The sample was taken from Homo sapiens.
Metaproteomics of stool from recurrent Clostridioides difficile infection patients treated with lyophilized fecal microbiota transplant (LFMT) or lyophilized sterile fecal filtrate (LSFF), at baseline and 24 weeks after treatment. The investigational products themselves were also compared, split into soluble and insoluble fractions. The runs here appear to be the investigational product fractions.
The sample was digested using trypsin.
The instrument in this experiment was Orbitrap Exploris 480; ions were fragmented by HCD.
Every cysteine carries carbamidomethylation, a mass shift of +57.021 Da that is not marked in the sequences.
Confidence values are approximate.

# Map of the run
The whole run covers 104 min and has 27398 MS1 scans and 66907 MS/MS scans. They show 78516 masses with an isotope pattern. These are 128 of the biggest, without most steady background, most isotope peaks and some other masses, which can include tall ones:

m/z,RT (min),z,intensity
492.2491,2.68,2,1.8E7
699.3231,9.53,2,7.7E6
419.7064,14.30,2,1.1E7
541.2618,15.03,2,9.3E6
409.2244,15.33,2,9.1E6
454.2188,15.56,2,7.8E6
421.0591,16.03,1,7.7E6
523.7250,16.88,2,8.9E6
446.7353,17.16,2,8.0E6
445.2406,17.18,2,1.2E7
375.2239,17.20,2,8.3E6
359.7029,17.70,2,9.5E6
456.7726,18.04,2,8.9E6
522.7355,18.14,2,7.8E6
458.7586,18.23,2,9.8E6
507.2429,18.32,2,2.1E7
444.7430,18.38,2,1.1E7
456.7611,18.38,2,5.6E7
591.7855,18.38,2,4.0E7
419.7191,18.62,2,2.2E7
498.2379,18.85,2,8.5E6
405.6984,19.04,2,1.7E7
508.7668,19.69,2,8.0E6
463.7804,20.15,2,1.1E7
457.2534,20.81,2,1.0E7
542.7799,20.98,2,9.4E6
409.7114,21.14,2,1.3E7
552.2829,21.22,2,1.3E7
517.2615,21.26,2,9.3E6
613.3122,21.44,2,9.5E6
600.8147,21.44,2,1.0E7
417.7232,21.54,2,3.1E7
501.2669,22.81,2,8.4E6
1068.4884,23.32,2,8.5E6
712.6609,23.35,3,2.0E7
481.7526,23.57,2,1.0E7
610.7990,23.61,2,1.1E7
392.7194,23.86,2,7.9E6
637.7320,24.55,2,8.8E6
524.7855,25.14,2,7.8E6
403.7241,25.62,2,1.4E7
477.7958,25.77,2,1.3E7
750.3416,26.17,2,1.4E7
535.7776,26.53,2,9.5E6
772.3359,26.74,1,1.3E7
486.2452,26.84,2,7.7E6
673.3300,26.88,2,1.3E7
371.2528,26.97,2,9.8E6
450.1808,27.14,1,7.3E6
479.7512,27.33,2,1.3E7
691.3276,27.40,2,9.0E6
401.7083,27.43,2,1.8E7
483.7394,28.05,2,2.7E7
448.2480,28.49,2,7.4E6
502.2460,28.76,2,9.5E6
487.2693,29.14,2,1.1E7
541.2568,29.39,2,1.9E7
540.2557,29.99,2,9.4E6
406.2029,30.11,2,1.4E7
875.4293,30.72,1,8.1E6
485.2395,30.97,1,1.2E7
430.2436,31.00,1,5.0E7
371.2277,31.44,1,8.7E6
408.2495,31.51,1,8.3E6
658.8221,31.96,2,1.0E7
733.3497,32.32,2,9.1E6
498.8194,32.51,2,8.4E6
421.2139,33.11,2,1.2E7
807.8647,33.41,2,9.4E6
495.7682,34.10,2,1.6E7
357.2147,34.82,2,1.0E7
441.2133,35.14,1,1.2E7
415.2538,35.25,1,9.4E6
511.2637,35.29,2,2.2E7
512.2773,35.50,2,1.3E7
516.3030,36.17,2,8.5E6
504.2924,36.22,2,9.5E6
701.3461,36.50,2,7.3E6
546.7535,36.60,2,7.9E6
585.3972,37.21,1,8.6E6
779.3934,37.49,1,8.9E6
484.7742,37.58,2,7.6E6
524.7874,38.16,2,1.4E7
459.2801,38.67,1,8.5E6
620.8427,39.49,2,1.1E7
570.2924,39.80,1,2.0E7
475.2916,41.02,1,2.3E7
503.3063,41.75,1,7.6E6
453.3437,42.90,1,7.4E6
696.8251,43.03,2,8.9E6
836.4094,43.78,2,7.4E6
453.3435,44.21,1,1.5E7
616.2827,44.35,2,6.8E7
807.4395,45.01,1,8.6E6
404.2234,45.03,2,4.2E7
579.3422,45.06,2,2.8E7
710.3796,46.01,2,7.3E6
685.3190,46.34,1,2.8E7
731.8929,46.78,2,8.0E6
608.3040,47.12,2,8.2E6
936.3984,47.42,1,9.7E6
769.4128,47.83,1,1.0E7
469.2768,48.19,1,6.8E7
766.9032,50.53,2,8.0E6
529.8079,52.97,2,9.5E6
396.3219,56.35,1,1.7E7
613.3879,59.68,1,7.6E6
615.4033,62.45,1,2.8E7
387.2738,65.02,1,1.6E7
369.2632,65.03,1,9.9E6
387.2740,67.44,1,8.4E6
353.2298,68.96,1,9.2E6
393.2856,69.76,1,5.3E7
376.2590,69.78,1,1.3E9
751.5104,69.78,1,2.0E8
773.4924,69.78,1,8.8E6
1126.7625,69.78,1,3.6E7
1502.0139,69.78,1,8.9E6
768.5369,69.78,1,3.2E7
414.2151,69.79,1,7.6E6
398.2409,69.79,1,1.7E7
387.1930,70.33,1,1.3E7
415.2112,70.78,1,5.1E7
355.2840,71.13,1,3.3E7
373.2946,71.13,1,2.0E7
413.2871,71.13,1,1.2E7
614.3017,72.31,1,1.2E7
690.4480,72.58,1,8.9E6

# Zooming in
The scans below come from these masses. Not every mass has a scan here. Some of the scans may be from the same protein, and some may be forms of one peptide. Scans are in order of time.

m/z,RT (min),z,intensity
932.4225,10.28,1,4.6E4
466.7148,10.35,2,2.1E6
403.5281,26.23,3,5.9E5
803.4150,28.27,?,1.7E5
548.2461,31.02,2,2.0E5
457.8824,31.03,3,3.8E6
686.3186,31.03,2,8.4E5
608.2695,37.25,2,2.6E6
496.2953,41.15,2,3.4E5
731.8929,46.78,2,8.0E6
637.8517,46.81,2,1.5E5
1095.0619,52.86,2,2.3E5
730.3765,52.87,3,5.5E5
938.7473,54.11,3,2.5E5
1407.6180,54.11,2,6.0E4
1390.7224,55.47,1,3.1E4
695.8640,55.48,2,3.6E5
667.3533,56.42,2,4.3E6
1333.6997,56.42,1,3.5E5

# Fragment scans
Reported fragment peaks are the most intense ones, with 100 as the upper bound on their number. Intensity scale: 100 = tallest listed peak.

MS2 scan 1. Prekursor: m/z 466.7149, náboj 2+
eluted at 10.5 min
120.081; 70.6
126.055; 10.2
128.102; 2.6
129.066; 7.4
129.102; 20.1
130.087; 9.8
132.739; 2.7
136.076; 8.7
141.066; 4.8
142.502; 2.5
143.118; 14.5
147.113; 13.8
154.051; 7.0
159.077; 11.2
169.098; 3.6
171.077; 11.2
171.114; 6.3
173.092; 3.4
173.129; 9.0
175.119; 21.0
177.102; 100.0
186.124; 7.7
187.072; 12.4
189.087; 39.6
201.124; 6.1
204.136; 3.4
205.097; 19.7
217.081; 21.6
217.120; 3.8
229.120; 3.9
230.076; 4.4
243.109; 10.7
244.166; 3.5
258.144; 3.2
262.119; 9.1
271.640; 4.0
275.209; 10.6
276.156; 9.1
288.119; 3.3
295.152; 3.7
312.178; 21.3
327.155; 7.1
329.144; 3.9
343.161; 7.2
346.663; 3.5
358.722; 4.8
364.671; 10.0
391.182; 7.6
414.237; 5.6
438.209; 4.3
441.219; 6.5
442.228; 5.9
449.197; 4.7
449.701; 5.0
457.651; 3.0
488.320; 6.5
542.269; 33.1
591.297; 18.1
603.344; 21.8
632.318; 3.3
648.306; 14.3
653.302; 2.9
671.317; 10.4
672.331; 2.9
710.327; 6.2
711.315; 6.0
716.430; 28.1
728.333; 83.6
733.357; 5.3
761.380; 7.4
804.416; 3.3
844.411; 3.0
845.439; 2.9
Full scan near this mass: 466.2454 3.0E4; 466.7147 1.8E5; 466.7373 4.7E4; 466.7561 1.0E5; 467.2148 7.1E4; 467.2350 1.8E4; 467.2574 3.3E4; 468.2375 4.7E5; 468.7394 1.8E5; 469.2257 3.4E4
Explained peaks: a2 177.102, y6 728.333, immonium F 120.081, y4 542.269, y2 312.178, y1 175.119, b2 205.097, int. GE 187.072, int. GE-CO 159.077, y5 671.317, y6²⁺ 364.671, b3 262.119, y5-H2O²⁺ 327.155, y3 441.219, y6-H2O 710.327, y6-NH3 711.315, y7²⁺ 438.209, y4²⁺ 271.640, y2-NH3 295.152, int. GET 288.119, y5-H2O 653.302
Peptide matches: {"GFGETEHR": "firm"}

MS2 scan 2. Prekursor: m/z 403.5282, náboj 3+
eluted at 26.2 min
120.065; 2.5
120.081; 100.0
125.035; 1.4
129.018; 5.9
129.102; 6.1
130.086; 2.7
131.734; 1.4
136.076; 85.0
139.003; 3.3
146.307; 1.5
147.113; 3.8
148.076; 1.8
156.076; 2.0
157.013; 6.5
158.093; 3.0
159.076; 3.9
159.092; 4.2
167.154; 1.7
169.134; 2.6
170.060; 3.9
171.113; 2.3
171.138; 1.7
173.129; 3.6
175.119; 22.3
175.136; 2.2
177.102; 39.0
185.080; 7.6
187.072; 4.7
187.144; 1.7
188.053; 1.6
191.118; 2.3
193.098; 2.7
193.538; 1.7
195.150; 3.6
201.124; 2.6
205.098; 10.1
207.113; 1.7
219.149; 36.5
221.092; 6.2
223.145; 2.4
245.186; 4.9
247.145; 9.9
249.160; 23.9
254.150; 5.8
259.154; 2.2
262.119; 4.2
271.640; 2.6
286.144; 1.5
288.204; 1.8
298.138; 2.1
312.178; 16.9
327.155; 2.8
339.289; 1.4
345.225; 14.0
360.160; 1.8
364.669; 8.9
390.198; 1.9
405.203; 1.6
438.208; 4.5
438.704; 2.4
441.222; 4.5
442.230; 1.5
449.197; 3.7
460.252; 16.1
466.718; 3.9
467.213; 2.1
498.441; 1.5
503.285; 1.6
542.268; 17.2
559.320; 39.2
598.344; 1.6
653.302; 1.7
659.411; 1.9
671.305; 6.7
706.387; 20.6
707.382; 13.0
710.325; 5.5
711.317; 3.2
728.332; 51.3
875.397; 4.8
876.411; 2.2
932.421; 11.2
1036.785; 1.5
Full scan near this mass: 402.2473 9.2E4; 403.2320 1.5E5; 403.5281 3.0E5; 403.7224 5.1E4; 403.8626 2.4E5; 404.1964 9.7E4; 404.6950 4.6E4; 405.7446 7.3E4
Against scan 1, this peptide measures about 276.15 Da heavier. The peaks in common include that scan's y2, y3, y4, y4²⁺, y5, y6, y6²⁺ and y7²⁺.
Explained peaks: immonium F 120.081, immonium Y 136.076, y6 728.332, int. GF-CO 177.102, a2 249.160, y1 175.119, y4 542.268, y2 312.178, y8 932.421, int. GF 205.098, y6²⁺ 364.669, y5 671.305, int. YG 221.092, y6-H2O 710.325, y7 875.397, int. GE 187.072, y7²⁺ 438.208, y3 441.222, int. GFG 262.119, int. GE-CO 159.076, y8²⁺ 466.718, y6-NH3 711.317, y1-NH3 158.093, y5-H2O²⁺ 327.155, int. YG-CO 193.098, y4²⁺ 271.640, y5-H2O 653.302
Peptide matches: {"LYGFGETEHR": "firm"}

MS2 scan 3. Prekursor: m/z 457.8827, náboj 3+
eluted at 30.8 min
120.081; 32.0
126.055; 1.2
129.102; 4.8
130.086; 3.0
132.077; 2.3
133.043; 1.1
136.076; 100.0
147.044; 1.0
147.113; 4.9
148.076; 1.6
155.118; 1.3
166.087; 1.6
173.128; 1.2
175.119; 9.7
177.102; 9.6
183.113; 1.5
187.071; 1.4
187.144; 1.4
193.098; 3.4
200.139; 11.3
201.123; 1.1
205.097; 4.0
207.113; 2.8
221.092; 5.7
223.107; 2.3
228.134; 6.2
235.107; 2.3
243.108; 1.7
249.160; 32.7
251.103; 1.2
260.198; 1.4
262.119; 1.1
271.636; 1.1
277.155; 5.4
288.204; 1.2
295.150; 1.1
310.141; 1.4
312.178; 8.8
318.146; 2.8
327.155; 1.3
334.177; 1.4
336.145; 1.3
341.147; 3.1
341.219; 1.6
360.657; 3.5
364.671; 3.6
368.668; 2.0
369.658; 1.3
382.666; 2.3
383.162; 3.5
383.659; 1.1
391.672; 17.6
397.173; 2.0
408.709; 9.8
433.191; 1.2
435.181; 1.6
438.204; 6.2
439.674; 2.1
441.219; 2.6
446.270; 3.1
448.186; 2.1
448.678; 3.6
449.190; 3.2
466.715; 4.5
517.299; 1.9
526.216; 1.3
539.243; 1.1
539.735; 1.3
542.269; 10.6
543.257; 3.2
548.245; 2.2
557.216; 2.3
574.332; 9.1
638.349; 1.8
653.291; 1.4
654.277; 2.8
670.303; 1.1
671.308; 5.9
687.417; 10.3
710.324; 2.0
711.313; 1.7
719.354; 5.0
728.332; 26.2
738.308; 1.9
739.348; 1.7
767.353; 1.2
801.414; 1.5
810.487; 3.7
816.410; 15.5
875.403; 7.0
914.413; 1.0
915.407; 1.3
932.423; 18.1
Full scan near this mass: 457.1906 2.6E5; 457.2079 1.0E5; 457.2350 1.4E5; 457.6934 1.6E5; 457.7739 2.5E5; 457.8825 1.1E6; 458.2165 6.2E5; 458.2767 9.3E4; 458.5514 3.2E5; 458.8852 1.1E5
Compared with scan 2, the neutral mass is about 163.06 Da heavier. Recurring here: scan 2's y4²⁺, y5, y6, y6²⁺, y7, y7²⁺, y8 and y8²⁺.
Explained peaks: immonium Y 136.076, a2 249.160, immonium F 120.081, y6 728.332, y8 932.423, y4 542.269, y1 175.119, int. GF-CO 177.102, y2 312.178, y7 875.403, y7²⁺ 438.204, y5 671.308, int. YG 221.092, b2 277.155, y8²⁺ 466.715, int. GF 205.097, y6²⁺ 364.671, int. YG-CO 193.098, y3 441.219, y9²⁺ 548.245, y6-H2O 710.324, y6-NH3 711.313, int. LYG 334.177, int. GE 187.071, y5-H2O²⁺ 327.155, y9-NH3²⁺ 539.735, y9-H2O²⁺ 539.243, y4²⁺ 271.636, y2-NH3 295.150, int. GFG 262.119, y8-H2O 914.413
Peptide matches: {"YLYGFGETEHR": "firm"}

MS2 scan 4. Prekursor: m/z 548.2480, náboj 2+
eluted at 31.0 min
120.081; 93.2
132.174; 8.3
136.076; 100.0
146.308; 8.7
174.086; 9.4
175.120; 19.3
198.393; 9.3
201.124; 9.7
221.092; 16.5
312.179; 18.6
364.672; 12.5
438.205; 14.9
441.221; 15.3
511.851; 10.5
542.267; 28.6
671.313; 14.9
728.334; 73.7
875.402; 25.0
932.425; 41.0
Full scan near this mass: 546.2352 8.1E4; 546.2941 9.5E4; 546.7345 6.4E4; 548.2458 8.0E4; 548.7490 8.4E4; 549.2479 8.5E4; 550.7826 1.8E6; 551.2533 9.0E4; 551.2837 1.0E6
Compared with scan 2, the neutral mass is about 113.08 Da lighter. The peaks in common include that scan's y3, y4, y5, y6, y6²⁺, y7, y7²⁺ and y8.
Explained peaks: immonium Y 136.076, immonium F 120.081, y6 728.334, y8 932.425, y4 542.267, y7 875.402, y1 175.120, y2 312.179, b2 221.092, y3 441.221, y7²⁺ 438.205, y5 671.313, y6²⁺ 364.672
Peptide matches: {"YGFGETEHR": "firm"}

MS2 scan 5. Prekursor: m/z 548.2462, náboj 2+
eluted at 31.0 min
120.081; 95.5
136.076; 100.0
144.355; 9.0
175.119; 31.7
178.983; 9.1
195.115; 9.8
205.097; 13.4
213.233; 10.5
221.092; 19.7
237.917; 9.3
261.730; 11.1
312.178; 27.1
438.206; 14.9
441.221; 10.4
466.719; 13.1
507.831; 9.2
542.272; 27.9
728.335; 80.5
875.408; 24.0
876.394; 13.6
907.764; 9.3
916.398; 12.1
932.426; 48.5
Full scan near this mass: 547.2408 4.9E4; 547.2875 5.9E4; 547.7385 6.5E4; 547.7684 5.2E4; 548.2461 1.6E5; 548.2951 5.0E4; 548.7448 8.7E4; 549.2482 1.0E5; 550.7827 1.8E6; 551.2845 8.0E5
Same precursor as scan 4 and at about the same time. The peaks in common include that scan's y1, y2, y3, y4, y6, y7, y7²⁺ and y8.
Explained peaks: immonium Y 136.076, immonium F 120.081, y6 728.335, y8 932.426, y1 175.119, y4 542.272, y2 312.178, y7 875.408, b2 221.092, y7²⁺ 438.206, int. GF 205.097, y8²⁺ 466.719, y3 441.221
Peptide matches: {"YGFGETEHR": "firm"}

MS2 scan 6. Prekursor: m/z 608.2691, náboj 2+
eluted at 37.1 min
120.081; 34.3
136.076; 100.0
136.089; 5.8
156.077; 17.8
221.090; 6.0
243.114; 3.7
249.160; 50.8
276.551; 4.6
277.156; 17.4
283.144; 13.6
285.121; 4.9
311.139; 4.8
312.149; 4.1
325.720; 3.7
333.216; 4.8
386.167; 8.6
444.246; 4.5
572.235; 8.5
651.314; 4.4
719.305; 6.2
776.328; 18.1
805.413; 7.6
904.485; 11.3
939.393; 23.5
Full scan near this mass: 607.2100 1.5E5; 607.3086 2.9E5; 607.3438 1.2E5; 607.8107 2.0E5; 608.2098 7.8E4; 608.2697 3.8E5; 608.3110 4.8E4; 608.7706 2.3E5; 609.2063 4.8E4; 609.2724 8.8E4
Explained peaks: immonium Y 136.076, a2 249.160, immonium F 120.081, y8 939.393, y7 776.328, y1 156.077, b2 277.156, y3 386.167, y5 572.235, y6 719.305, y2 285.121
Peptide matches: {"YLYGFGETEH": "tentative", "YIYGFGETEH": "tentative"}
These differ only by I and L, which have the same mass.

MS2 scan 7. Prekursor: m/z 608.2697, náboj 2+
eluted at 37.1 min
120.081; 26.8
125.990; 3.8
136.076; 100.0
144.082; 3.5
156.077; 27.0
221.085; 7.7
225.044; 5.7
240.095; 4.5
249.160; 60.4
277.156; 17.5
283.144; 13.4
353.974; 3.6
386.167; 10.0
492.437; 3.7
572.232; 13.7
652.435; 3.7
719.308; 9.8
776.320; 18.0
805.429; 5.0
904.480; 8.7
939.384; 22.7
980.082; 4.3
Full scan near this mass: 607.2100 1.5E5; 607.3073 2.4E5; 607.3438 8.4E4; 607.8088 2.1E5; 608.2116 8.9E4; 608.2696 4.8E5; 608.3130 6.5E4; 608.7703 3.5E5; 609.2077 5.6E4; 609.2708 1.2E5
Explained peaks: immonium Y 136.076, a2 249.160, y1 156.077, immonium F 120.081, y8 939.384, y7 776.320, b2 277.156, y5 572.232, y3 386.167
Peptide matches: {"YLYGFGETEH": "tentative", "YIYGFGETEH": "tentative"}
These differ only by I and L, which have the same mass.

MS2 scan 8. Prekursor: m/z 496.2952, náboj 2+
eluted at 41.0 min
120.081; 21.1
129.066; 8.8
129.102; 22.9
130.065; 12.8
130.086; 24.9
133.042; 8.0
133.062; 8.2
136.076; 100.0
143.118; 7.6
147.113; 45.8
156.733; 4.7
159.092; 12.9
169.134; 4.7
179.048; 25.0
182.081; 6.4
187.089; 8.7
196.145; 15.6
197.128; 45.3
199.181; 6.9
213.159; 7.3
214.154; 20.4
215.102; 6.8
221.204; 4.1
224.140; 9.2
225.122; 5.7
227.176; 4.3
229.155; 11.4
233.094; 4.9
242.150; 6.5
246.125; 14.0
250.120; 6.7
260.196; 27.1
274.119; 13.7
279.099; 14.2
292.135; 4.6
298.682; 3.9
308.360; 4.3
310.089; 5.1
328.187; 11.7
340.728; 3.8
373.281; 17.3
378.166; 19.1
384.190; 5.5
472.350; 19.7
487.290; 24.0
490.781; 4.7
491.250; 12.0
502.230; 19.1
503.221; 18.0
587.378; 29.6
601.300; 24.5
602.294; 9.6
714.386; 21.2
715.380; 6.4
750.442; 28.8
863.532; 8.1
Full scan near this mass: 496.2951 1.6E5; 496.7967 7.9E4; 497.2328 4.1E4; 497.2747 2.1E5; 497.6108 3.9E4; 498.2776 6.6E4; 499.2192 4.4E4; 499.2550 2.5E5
Explained peaks: immonium Y 136.076, y1 147.113, y5 587.378, y6 750.442, y2 260.196, y1-NH3 130.086, b5-H2O 601.300, precursor-H2O²⁺ 487.290, y1-H2O 129.102, b6-H2O 714.386, a2 214.154, y4 472.350, b4-H2O 502.230, int. YDV 378.166, y3 373.281, int. YD 279.099, int. LYDV 491.250, int. DVL 328.187, b2-H2O 224.140, y7 863.532, int. VL 213.159, int. LI-CO 199.181, int. DV 215.102, b2 242.150, b2-NH3 225.122, int. LI 227.176
Peptide matches: {"QLYDVLIK": "firm"}

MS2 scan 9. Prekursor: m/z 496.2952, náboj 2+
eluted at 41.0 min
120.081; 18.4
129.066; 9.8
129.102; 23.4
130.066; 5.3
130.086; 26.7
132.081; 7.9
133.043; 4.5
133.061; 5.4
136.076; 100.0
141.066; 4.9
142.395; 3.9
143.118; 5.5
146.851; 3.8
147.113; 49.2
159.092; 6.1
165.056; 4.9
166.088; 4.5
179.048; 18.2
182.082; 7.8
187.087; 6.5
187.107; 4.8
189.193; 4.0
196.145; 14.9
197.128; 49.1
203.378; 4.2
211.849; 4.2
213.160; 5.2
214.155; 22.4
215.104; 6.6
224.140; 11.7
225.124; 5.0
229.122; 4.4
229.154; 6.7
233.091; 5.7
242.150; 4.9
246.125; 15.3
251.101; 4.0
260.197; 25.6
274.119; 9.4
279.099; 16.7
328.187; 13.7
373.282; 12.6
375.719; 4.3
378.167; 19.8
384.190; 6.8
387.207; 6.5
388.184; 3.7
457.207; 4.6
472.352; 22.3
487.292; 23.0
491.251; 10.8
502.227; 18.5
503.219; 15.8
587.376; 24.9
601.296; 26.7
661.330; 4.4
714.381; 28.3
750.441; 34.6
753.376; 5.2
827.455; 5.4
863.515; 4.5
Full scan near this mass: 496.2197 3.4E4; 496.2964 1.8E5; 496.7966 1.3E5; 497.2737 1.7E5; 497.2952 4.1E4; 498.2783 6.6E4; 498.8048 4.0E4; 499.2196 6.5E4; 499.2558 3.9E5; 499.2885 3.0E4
The same precursor as scan 8 and at about the same time. Shared peaks include scan 8's b2, y1, y2, y3, y4, y5, y6 and y7.
Explained peaks: immonium Y 136.076, y1 147.113, y6 750.441, b6-H2O 714.381, b5-H2O 601.296, y1-NH3 130.086, y2 260.197, y5 587.376, y1-H2O 129.102, precursor-H2O²⁺ 487.292, a2 214.155, y4 472.352, int. YDV 378.167, b4-H2O 502.227, int. YD 279.099, b4-NH3 503.219, int. DVL 328.187, y3 373.282, b2-H2O 224.140, int. LYDV 491.251, int. DV 215.104, b3-H2O 387.207, b7-H2O 827.455, int. VL 213.160, b2-NH3 225.124, b2 242.150, int. DV-CO 187.107, y7 863.515, y6²⁺ 375.719, int. YD-CO 251.101, b3-NH3 388.184
Peptide matches: {"QLYDVLIK": "firm"}

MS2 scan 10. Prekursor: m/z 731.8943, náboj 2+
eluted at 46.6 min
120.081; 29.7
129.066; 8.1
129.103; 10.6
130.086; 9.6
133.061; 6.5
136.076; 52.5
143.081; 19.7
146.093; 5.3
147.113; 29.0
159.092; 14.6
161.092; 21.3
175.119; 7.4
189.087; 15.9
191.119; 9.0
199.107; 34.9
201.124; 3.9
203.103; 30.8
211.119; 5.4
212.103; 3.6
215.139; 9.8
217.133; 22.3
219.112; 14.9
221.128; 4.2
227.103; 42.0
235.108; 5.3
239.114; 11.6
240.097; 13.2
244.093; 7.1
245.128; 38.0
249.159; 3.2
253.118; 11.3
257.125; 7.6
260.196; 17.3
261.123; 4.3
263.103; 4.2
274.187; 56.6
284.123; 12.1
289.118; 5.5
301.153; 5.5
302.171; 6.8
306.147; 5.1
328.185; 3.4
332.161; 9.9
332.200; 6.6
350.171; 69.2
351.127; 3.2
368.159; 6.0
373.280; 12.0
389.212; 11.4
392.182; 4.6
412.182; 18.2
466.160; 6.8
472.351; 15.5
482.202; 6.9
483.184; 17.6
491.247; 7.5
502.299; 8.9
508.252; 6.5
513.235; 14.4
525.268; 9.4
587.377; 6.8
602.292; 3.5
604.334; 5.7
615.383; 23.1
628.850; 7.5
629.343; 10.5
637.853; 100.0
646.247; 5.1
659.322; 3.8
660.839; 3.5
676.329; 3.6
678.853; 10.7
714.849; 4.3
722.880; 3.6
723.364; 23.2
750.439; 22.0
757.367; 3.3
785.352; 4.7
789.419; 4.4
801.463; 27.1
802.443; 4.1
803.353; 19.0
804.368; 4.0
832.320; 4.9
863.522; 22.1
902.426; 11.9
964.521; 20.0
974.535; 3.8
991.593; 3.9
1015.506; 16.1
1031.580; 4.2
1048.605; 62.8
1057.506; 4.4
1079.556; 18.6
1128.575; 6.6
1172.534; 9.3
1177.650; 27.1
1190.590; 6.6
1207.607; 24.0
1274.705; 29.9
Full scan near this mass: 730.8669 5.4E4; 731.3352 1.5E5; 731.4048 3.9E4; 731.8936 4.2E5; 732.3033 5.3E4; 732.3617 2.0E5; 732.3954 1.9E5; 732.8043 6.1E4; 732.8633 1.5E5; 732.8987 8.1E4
Relative to scan 8, the neutral mass is about 471.20 Da heavier. Shared peaks include scan 8's y1, y2, y3, y4, y5, y6 and y7.
Explained peaks: y11²⁺ 637.853, y9 1048.605, immonium Y 136.076, y11 1274.705, y1 147.113, y10 1177.650, y7 863.522, y6 750.439, a2 161.092, int. PEGQ 412.182, y2 260.196, b2 189.087, y4 472.351, int. PEG 284.123, y3 373.280, y1-H2O 129.103, y11-NH3²⁺ 629.343, y1-NH3 130.086, int. PEGQL 525.268, int. LYDV 491.247, y11-H2O²⁺ 628.850, y5 587.377, int. LYD 392.182, y9-NH3 1031.580, y8 991.593, precursor-H2O²⁺ 722.880, int. DVL 328.185
Peptide matches: {"STPEGQLYDVLIK": "firm"}

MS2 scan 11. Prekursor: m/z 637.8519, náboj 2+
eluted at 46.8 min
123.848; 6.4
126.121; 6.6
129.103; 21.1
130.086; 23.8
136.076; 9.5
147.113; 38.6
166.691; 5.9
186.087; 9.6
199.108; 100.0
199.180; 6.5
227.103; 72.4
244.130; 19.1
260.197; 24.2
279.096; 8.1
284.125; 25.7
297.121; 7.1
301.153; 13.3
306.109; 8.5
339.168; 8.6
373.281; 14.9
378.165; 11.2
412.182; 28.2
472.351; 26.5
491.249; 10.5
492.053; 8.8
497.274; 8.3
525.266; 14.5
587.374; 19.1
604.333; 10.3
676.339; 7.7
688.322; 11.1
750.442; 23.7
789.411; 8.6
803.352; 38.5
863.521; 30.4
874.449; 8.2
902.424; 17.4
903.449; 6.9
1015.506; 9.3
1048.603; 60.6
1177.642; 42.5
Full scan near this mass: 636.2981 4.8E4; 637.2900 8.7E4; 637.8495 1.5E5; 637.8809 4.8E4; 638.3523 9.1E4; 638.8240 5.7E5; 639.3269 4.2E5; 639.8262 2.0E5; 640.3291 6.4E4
Against scan 10, the neutral mass is about 188.08 Da lighter. The two peak together, so the shorter may have broken off the longer in the ion source. Shared peaks include scan 10's y2, y3, y4, y5, y6, y7, y9 and y10.
Explained peaks: a2 199.108, b2 227.103, y9 1048.603, y10 1177.642, y1 147.113, b7 803.352, y7 863.521, b4 412.182, y4 472.351, b3 284.125, y2 260.197, y1-NH3 130.086, y6 750.442, y1-H2O 129.103, y5 587.374, b8 902.424, y3 373.281, b5 525.266, int. YDV 378.165, b6 688.322, int. LYDV 491.249, int. GQ 186.087, immonium Y 136.076, b9 1015.506, a5 497.274, int. YD 279.096
Peptide matches: {"PEGQLYDVLIK": "firm"}

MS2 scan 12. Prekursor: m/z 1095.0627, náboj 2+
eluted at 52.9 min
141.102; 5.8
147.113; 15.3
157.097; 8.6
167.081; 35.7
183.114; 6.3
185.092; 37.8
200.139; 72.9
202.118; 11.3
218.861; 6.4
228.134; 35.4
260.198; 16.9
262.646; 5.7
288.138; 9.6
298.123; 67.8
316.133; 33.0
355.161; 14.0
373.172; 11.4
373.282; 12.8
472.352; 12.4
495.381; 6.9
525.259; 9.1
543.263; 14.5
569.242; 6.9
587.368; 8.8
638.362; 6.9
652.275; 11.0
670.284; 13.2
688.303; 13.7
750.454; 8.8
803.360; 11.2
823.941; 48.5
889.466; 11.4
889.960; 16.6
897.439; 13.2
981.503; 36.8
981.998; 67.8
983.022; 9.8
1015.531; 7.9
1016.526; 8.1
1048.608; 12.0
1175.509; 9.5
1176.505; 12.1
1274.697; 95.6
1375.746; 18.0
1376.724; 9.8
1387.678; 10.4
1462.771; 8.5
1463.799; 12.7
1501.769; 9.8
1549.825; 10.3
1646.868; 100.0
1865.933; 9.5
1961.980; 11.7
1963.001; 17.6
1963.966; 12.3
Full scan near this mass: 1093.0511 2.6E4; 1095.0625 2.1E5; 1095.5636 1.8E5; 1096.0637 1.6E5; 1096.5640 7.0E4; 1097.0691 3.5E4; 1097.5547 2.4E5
Against scan 10, the neutral mass is about 726.34 Da heavier. Shared peaks include that scan's y1, y2, y3, y4, y5, y6, y9 and y11.
Explained peaks: y15 1646.868, y11 1274.697, a2 200.139, y18²⁺ isotope 981.998, int. PSM-H2O 298.123, y15²⁺ 823.941, int. PS 185.092, y18²⁺ 981.503, int. PS-H2O 167.081, b2 228.134, int. PSM 316.133, y12 1375.746, y2 260.198, y16²⁺ isotope 889.960, y1 147.113, b5 543.263, y3 373.282, y4 472.352, y9 1048.608, y18 1961.980, y16²⁺ 889.466, int. PSST 373.172, y14 1549.825, b5-H2O 525.259, y5 587.368, y6 750.454, int. PS-CO 157.097, y13 1462.771
Peptide matches: {"NIPSMPSSTPEGQLYDVLIK": "firm"}

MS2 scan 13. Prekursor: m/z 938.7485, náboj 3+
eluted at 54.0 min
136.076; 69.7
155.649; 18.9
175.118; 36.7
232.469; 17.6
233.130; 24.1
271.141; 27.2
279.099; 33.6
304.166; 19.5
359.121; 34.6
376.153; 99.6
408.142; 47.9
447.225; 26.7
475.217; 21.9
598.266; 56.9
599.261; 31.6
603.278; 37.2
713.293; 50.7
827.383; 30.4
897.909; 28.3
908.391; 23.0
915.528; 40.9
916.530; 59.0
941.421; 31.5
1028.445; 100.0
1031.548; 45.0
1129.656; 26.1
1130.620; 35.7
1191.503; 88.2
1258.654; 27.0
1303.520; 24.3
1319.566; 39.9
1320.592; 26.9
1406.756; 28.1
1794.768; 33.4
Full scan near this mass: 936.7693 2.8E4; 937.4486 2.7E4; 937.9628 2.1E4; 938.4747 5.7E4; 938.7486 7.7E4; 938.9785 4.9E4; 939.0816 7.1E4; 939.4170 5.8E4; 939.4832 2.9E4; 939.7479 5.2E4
Explained peaks: y8 1028.445, int. PYD 376.153, y9 1191.503, immonium Y 136.076, y4 598.266, y5 713.293, b3 408.142, y10 1319.566, int. PYDVQ 603.278, y1 175.118, b2 279.099, y7 941.421, int. AAQ 271.141, b8 908.391, y2 304.166
Peptide matches: {"YDEMVAAQIPYDVQYSDIDYMER": "firm"}

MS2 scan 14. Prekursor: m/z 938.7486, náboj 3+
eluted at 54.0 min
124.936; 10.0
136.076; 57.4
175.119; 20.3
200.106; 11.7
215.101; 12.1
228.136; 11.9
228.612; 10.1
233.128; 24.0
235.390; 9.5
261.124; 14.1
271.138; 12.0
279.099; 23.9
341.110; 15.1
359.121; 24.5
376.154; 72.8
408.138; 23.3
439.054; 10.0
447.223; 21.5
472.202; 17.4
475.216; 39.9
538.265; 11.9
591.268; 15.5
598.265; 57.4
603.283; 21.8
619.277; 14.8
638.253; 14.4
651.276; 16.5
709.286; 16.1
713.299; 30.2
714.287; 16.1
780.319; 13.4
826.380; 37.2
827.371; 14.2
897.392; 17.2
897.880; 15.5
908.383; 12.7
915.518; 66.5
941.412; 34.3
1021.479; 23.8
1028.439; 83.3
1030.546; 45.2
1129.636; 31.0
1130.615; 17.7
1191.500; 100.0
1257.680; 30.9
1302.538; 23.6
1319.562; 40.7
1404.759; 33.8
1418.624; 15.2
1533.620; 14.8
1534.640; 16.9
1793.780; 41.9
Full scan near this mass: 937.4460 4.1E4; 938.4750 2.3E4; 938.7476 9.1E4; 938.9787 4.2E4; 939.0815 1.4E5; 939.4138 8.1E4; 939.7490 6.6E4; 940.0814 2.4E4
The same precursor as scan 13 and at about the same time. The peaks in common include scan 13's b8, y1, y4, y5, y7, y8, y9 and y10.
Explained peaks: y9 1191.500, y8 1028.439, int. PYD 376.154, immonium Y 136.076, y4 598.265, y14 1793.780, y10 1319.562, y6 826.380, y7 941.412, y5 713.299, int. PY-CO 233.128, b2 279.099, b9 1021.479, y10-NH3 1302.538, b3 408.138, int. PYDVQ 603.283, y1 175.119, y14²⁺ 897.392, y10-H2O²⁺ 651.276, b6 709.286, y11 1418.624, b5 638.253, int. PY 261.124, b7 780.319, b8 908.383, int. DV 215.101, int. AAQ 271.138, int. VQ 228.136
Peptide matches: {"YDEMVAAQIPYDVQYSDIDYMER": "firm"}

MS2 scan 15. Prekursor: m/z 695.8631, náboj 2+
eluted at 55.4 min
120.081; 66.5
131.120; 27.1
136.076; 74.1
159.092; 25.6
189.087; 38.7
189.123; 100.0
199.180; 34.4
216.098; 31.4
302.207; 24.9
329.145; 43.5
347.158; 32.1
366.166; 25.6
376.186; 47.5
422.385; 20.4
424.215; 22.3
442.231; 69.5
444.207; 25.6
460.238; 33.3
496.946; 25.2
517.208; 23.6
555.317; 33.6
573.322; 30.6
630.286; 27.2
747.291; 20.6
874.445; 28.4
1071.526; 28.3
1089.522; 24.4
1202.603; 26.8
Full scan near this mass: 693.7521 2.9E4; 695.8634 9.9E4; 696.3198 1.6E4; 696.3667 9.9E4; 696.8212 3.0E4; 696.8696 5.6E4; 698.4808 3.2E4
Explained peaks: y2 189.123, b5-H2O 442.231, b4-H2O 329.145, b2 189.087, b6-H2O 555.317, b5 460.238, b4 347.158, int. SQ 216.098, b6 573.322, b11 1202.603, int. DSQL 444.207, immonium W 159.092, y3 302.207, b10 1089.522, int. WDSQ 517.208
Peptide matches: {"STGTIIWDSQLLG": "firm"}

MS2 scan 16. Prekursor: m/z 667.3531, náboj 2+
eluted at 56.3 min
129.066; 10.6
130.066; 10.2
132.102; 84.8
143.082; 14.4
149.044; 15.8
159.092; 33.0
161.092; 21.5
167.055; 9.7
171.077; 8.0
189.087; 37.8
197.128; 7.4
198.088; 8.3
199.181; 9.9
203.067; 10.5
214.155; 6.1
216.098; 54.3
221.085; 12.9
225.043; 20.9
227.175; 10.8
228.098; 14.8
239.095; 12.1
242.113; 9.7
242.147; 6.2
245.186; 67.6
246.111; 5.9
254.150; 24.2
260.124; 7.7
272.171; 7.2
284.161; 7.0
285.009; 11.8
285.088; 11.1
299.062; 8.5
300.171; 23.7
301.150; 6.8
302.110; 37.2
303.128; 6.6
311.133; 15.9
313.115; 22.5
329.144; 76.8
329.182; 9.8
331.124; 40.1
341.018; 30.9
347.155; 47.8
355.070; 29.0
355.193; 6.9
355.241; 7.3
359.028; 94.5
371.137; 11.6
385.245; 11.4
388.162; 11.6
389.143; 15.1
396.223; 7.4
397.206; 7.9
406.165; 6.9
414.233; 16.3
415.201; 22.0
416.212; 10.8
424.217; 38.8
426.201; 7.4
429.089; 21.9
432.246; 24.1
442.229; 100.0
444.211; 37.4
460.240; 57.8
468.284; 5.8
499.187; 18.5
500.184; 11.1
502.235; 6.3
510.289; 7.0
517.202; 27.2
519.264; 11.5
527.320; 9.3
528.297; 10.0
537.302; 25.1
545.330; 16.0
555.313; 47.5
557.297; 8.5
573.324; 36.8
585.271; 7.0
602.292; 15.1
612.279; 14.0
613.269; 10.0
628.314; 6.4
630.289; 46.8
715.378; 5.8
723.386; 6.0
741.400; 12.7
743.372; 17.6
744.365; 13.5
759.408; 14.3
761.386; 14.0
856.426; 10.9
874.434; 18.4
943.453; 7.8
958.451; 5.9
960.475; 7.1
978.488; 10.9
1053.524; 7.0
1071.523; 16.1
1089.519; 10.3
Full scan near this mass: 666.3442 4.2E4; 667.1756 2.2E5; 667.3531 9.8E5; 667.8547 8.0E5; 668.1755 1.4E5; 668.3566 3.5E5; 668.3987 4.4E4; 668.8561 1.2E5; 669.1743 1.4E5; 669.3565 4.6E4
Relative to scan 15, the neutral mass is about 57.02 Da lighter. The peaks in common include that scan's b2, b4, b5, b6 and b10. Moved by the same mass: scan 15's y2 to 132.102 (y1 here), y3 to 245.186 (y2 here).
Explained peaks: b5-H2O 442.229, y1 132.102, b4-H2O 329.144, y2 245.186, b5 460.240, b4 347.155, b6-H2O 555.313, int. DSQ 331.124, b2 189.087, int. DSQL 444.211, b6 573.324, immonium W 159.092, int. WDSQ 517.202, a5 432.246, int. DSQ-H2O 313.115, a2 161.092, b8 874.434, y6-H2O 743.372, a6 545.330, int. WDS 389.143, b3-H2O 228.098, b7 759.408, y6 761.386, int. WDS-H2O 371.137, int. GTII 385.245, b8-H2O 856.426, y2-H2O 227.175, b10 1089.519, int. SQL 329.182, int. TGT-H2O 242.113, y5-H2O 557.297, b2-H2O 171.077, b9-H2O 943.453, int. TGT 260.124, b3 246.111
Peptide matches: {"STGTIIWDSQLL": "firm"}

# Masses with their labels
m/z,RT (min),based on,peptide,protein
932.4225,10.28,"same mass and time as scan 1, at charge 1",GFGETEHR,MGAM
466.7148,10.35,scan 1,GFGETEHR,MGAM
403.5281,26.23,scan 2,LYGFGETEHR,MGAM
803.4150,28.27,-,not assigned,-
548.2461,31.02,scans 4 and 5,YGFGETEHR,MGAM
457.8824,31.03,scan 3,YLYGFGETEHR,MGAM
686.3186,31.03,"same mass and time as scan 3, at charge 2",YLYGFGETEHR,MGAM
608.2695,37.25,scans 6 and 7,YLYGFGETEH (I or L uncertain),MGAM (or a close relative)
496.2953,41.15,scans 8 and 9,QLYDVLIK,MGAM
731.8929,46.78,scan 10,STPEGQLYDVLIK,MGAM
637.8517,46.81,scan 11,PEGQLYDVLIK,MGAM
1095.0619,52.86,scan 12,NIPSMPSSTPEGQLYDVLIK,MGAM
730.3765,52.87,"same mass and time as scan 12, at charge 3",NIPSMPSSTPEGQLYDVLIK,MGAM
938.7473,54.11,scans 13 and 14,YDEMVAAQIPYDVQYSDIDYMER,MGAM
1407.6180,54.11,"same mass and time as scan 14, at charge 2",YDEMVAAQIPYDVQYSDIDYMER,MGAM
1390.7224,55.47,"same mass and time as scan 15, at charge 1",STGTIIWDSQLLG,MGAM
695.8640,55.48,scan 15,STGTIIWDSQLLG,MGAM
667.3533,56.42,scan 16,STGTIIWDSQLL,MGAM
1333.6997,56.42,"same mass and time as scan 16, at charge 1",STGTIIWDSQLL,MGAM

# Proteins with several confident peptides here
- Scans 1, 2, 3, 4, 5, 6, 7, 8, 9, 10, 11, 12, 13, 14, 15 and 16: 12 peptides of Maltase-glucoamylase (MGAM, O43451). These scans cover residues 1069-1088, 1100-1112, 1130-1140 and 1263-1285 of its 2753 residues. 1 of the peptides could also come from a close relative.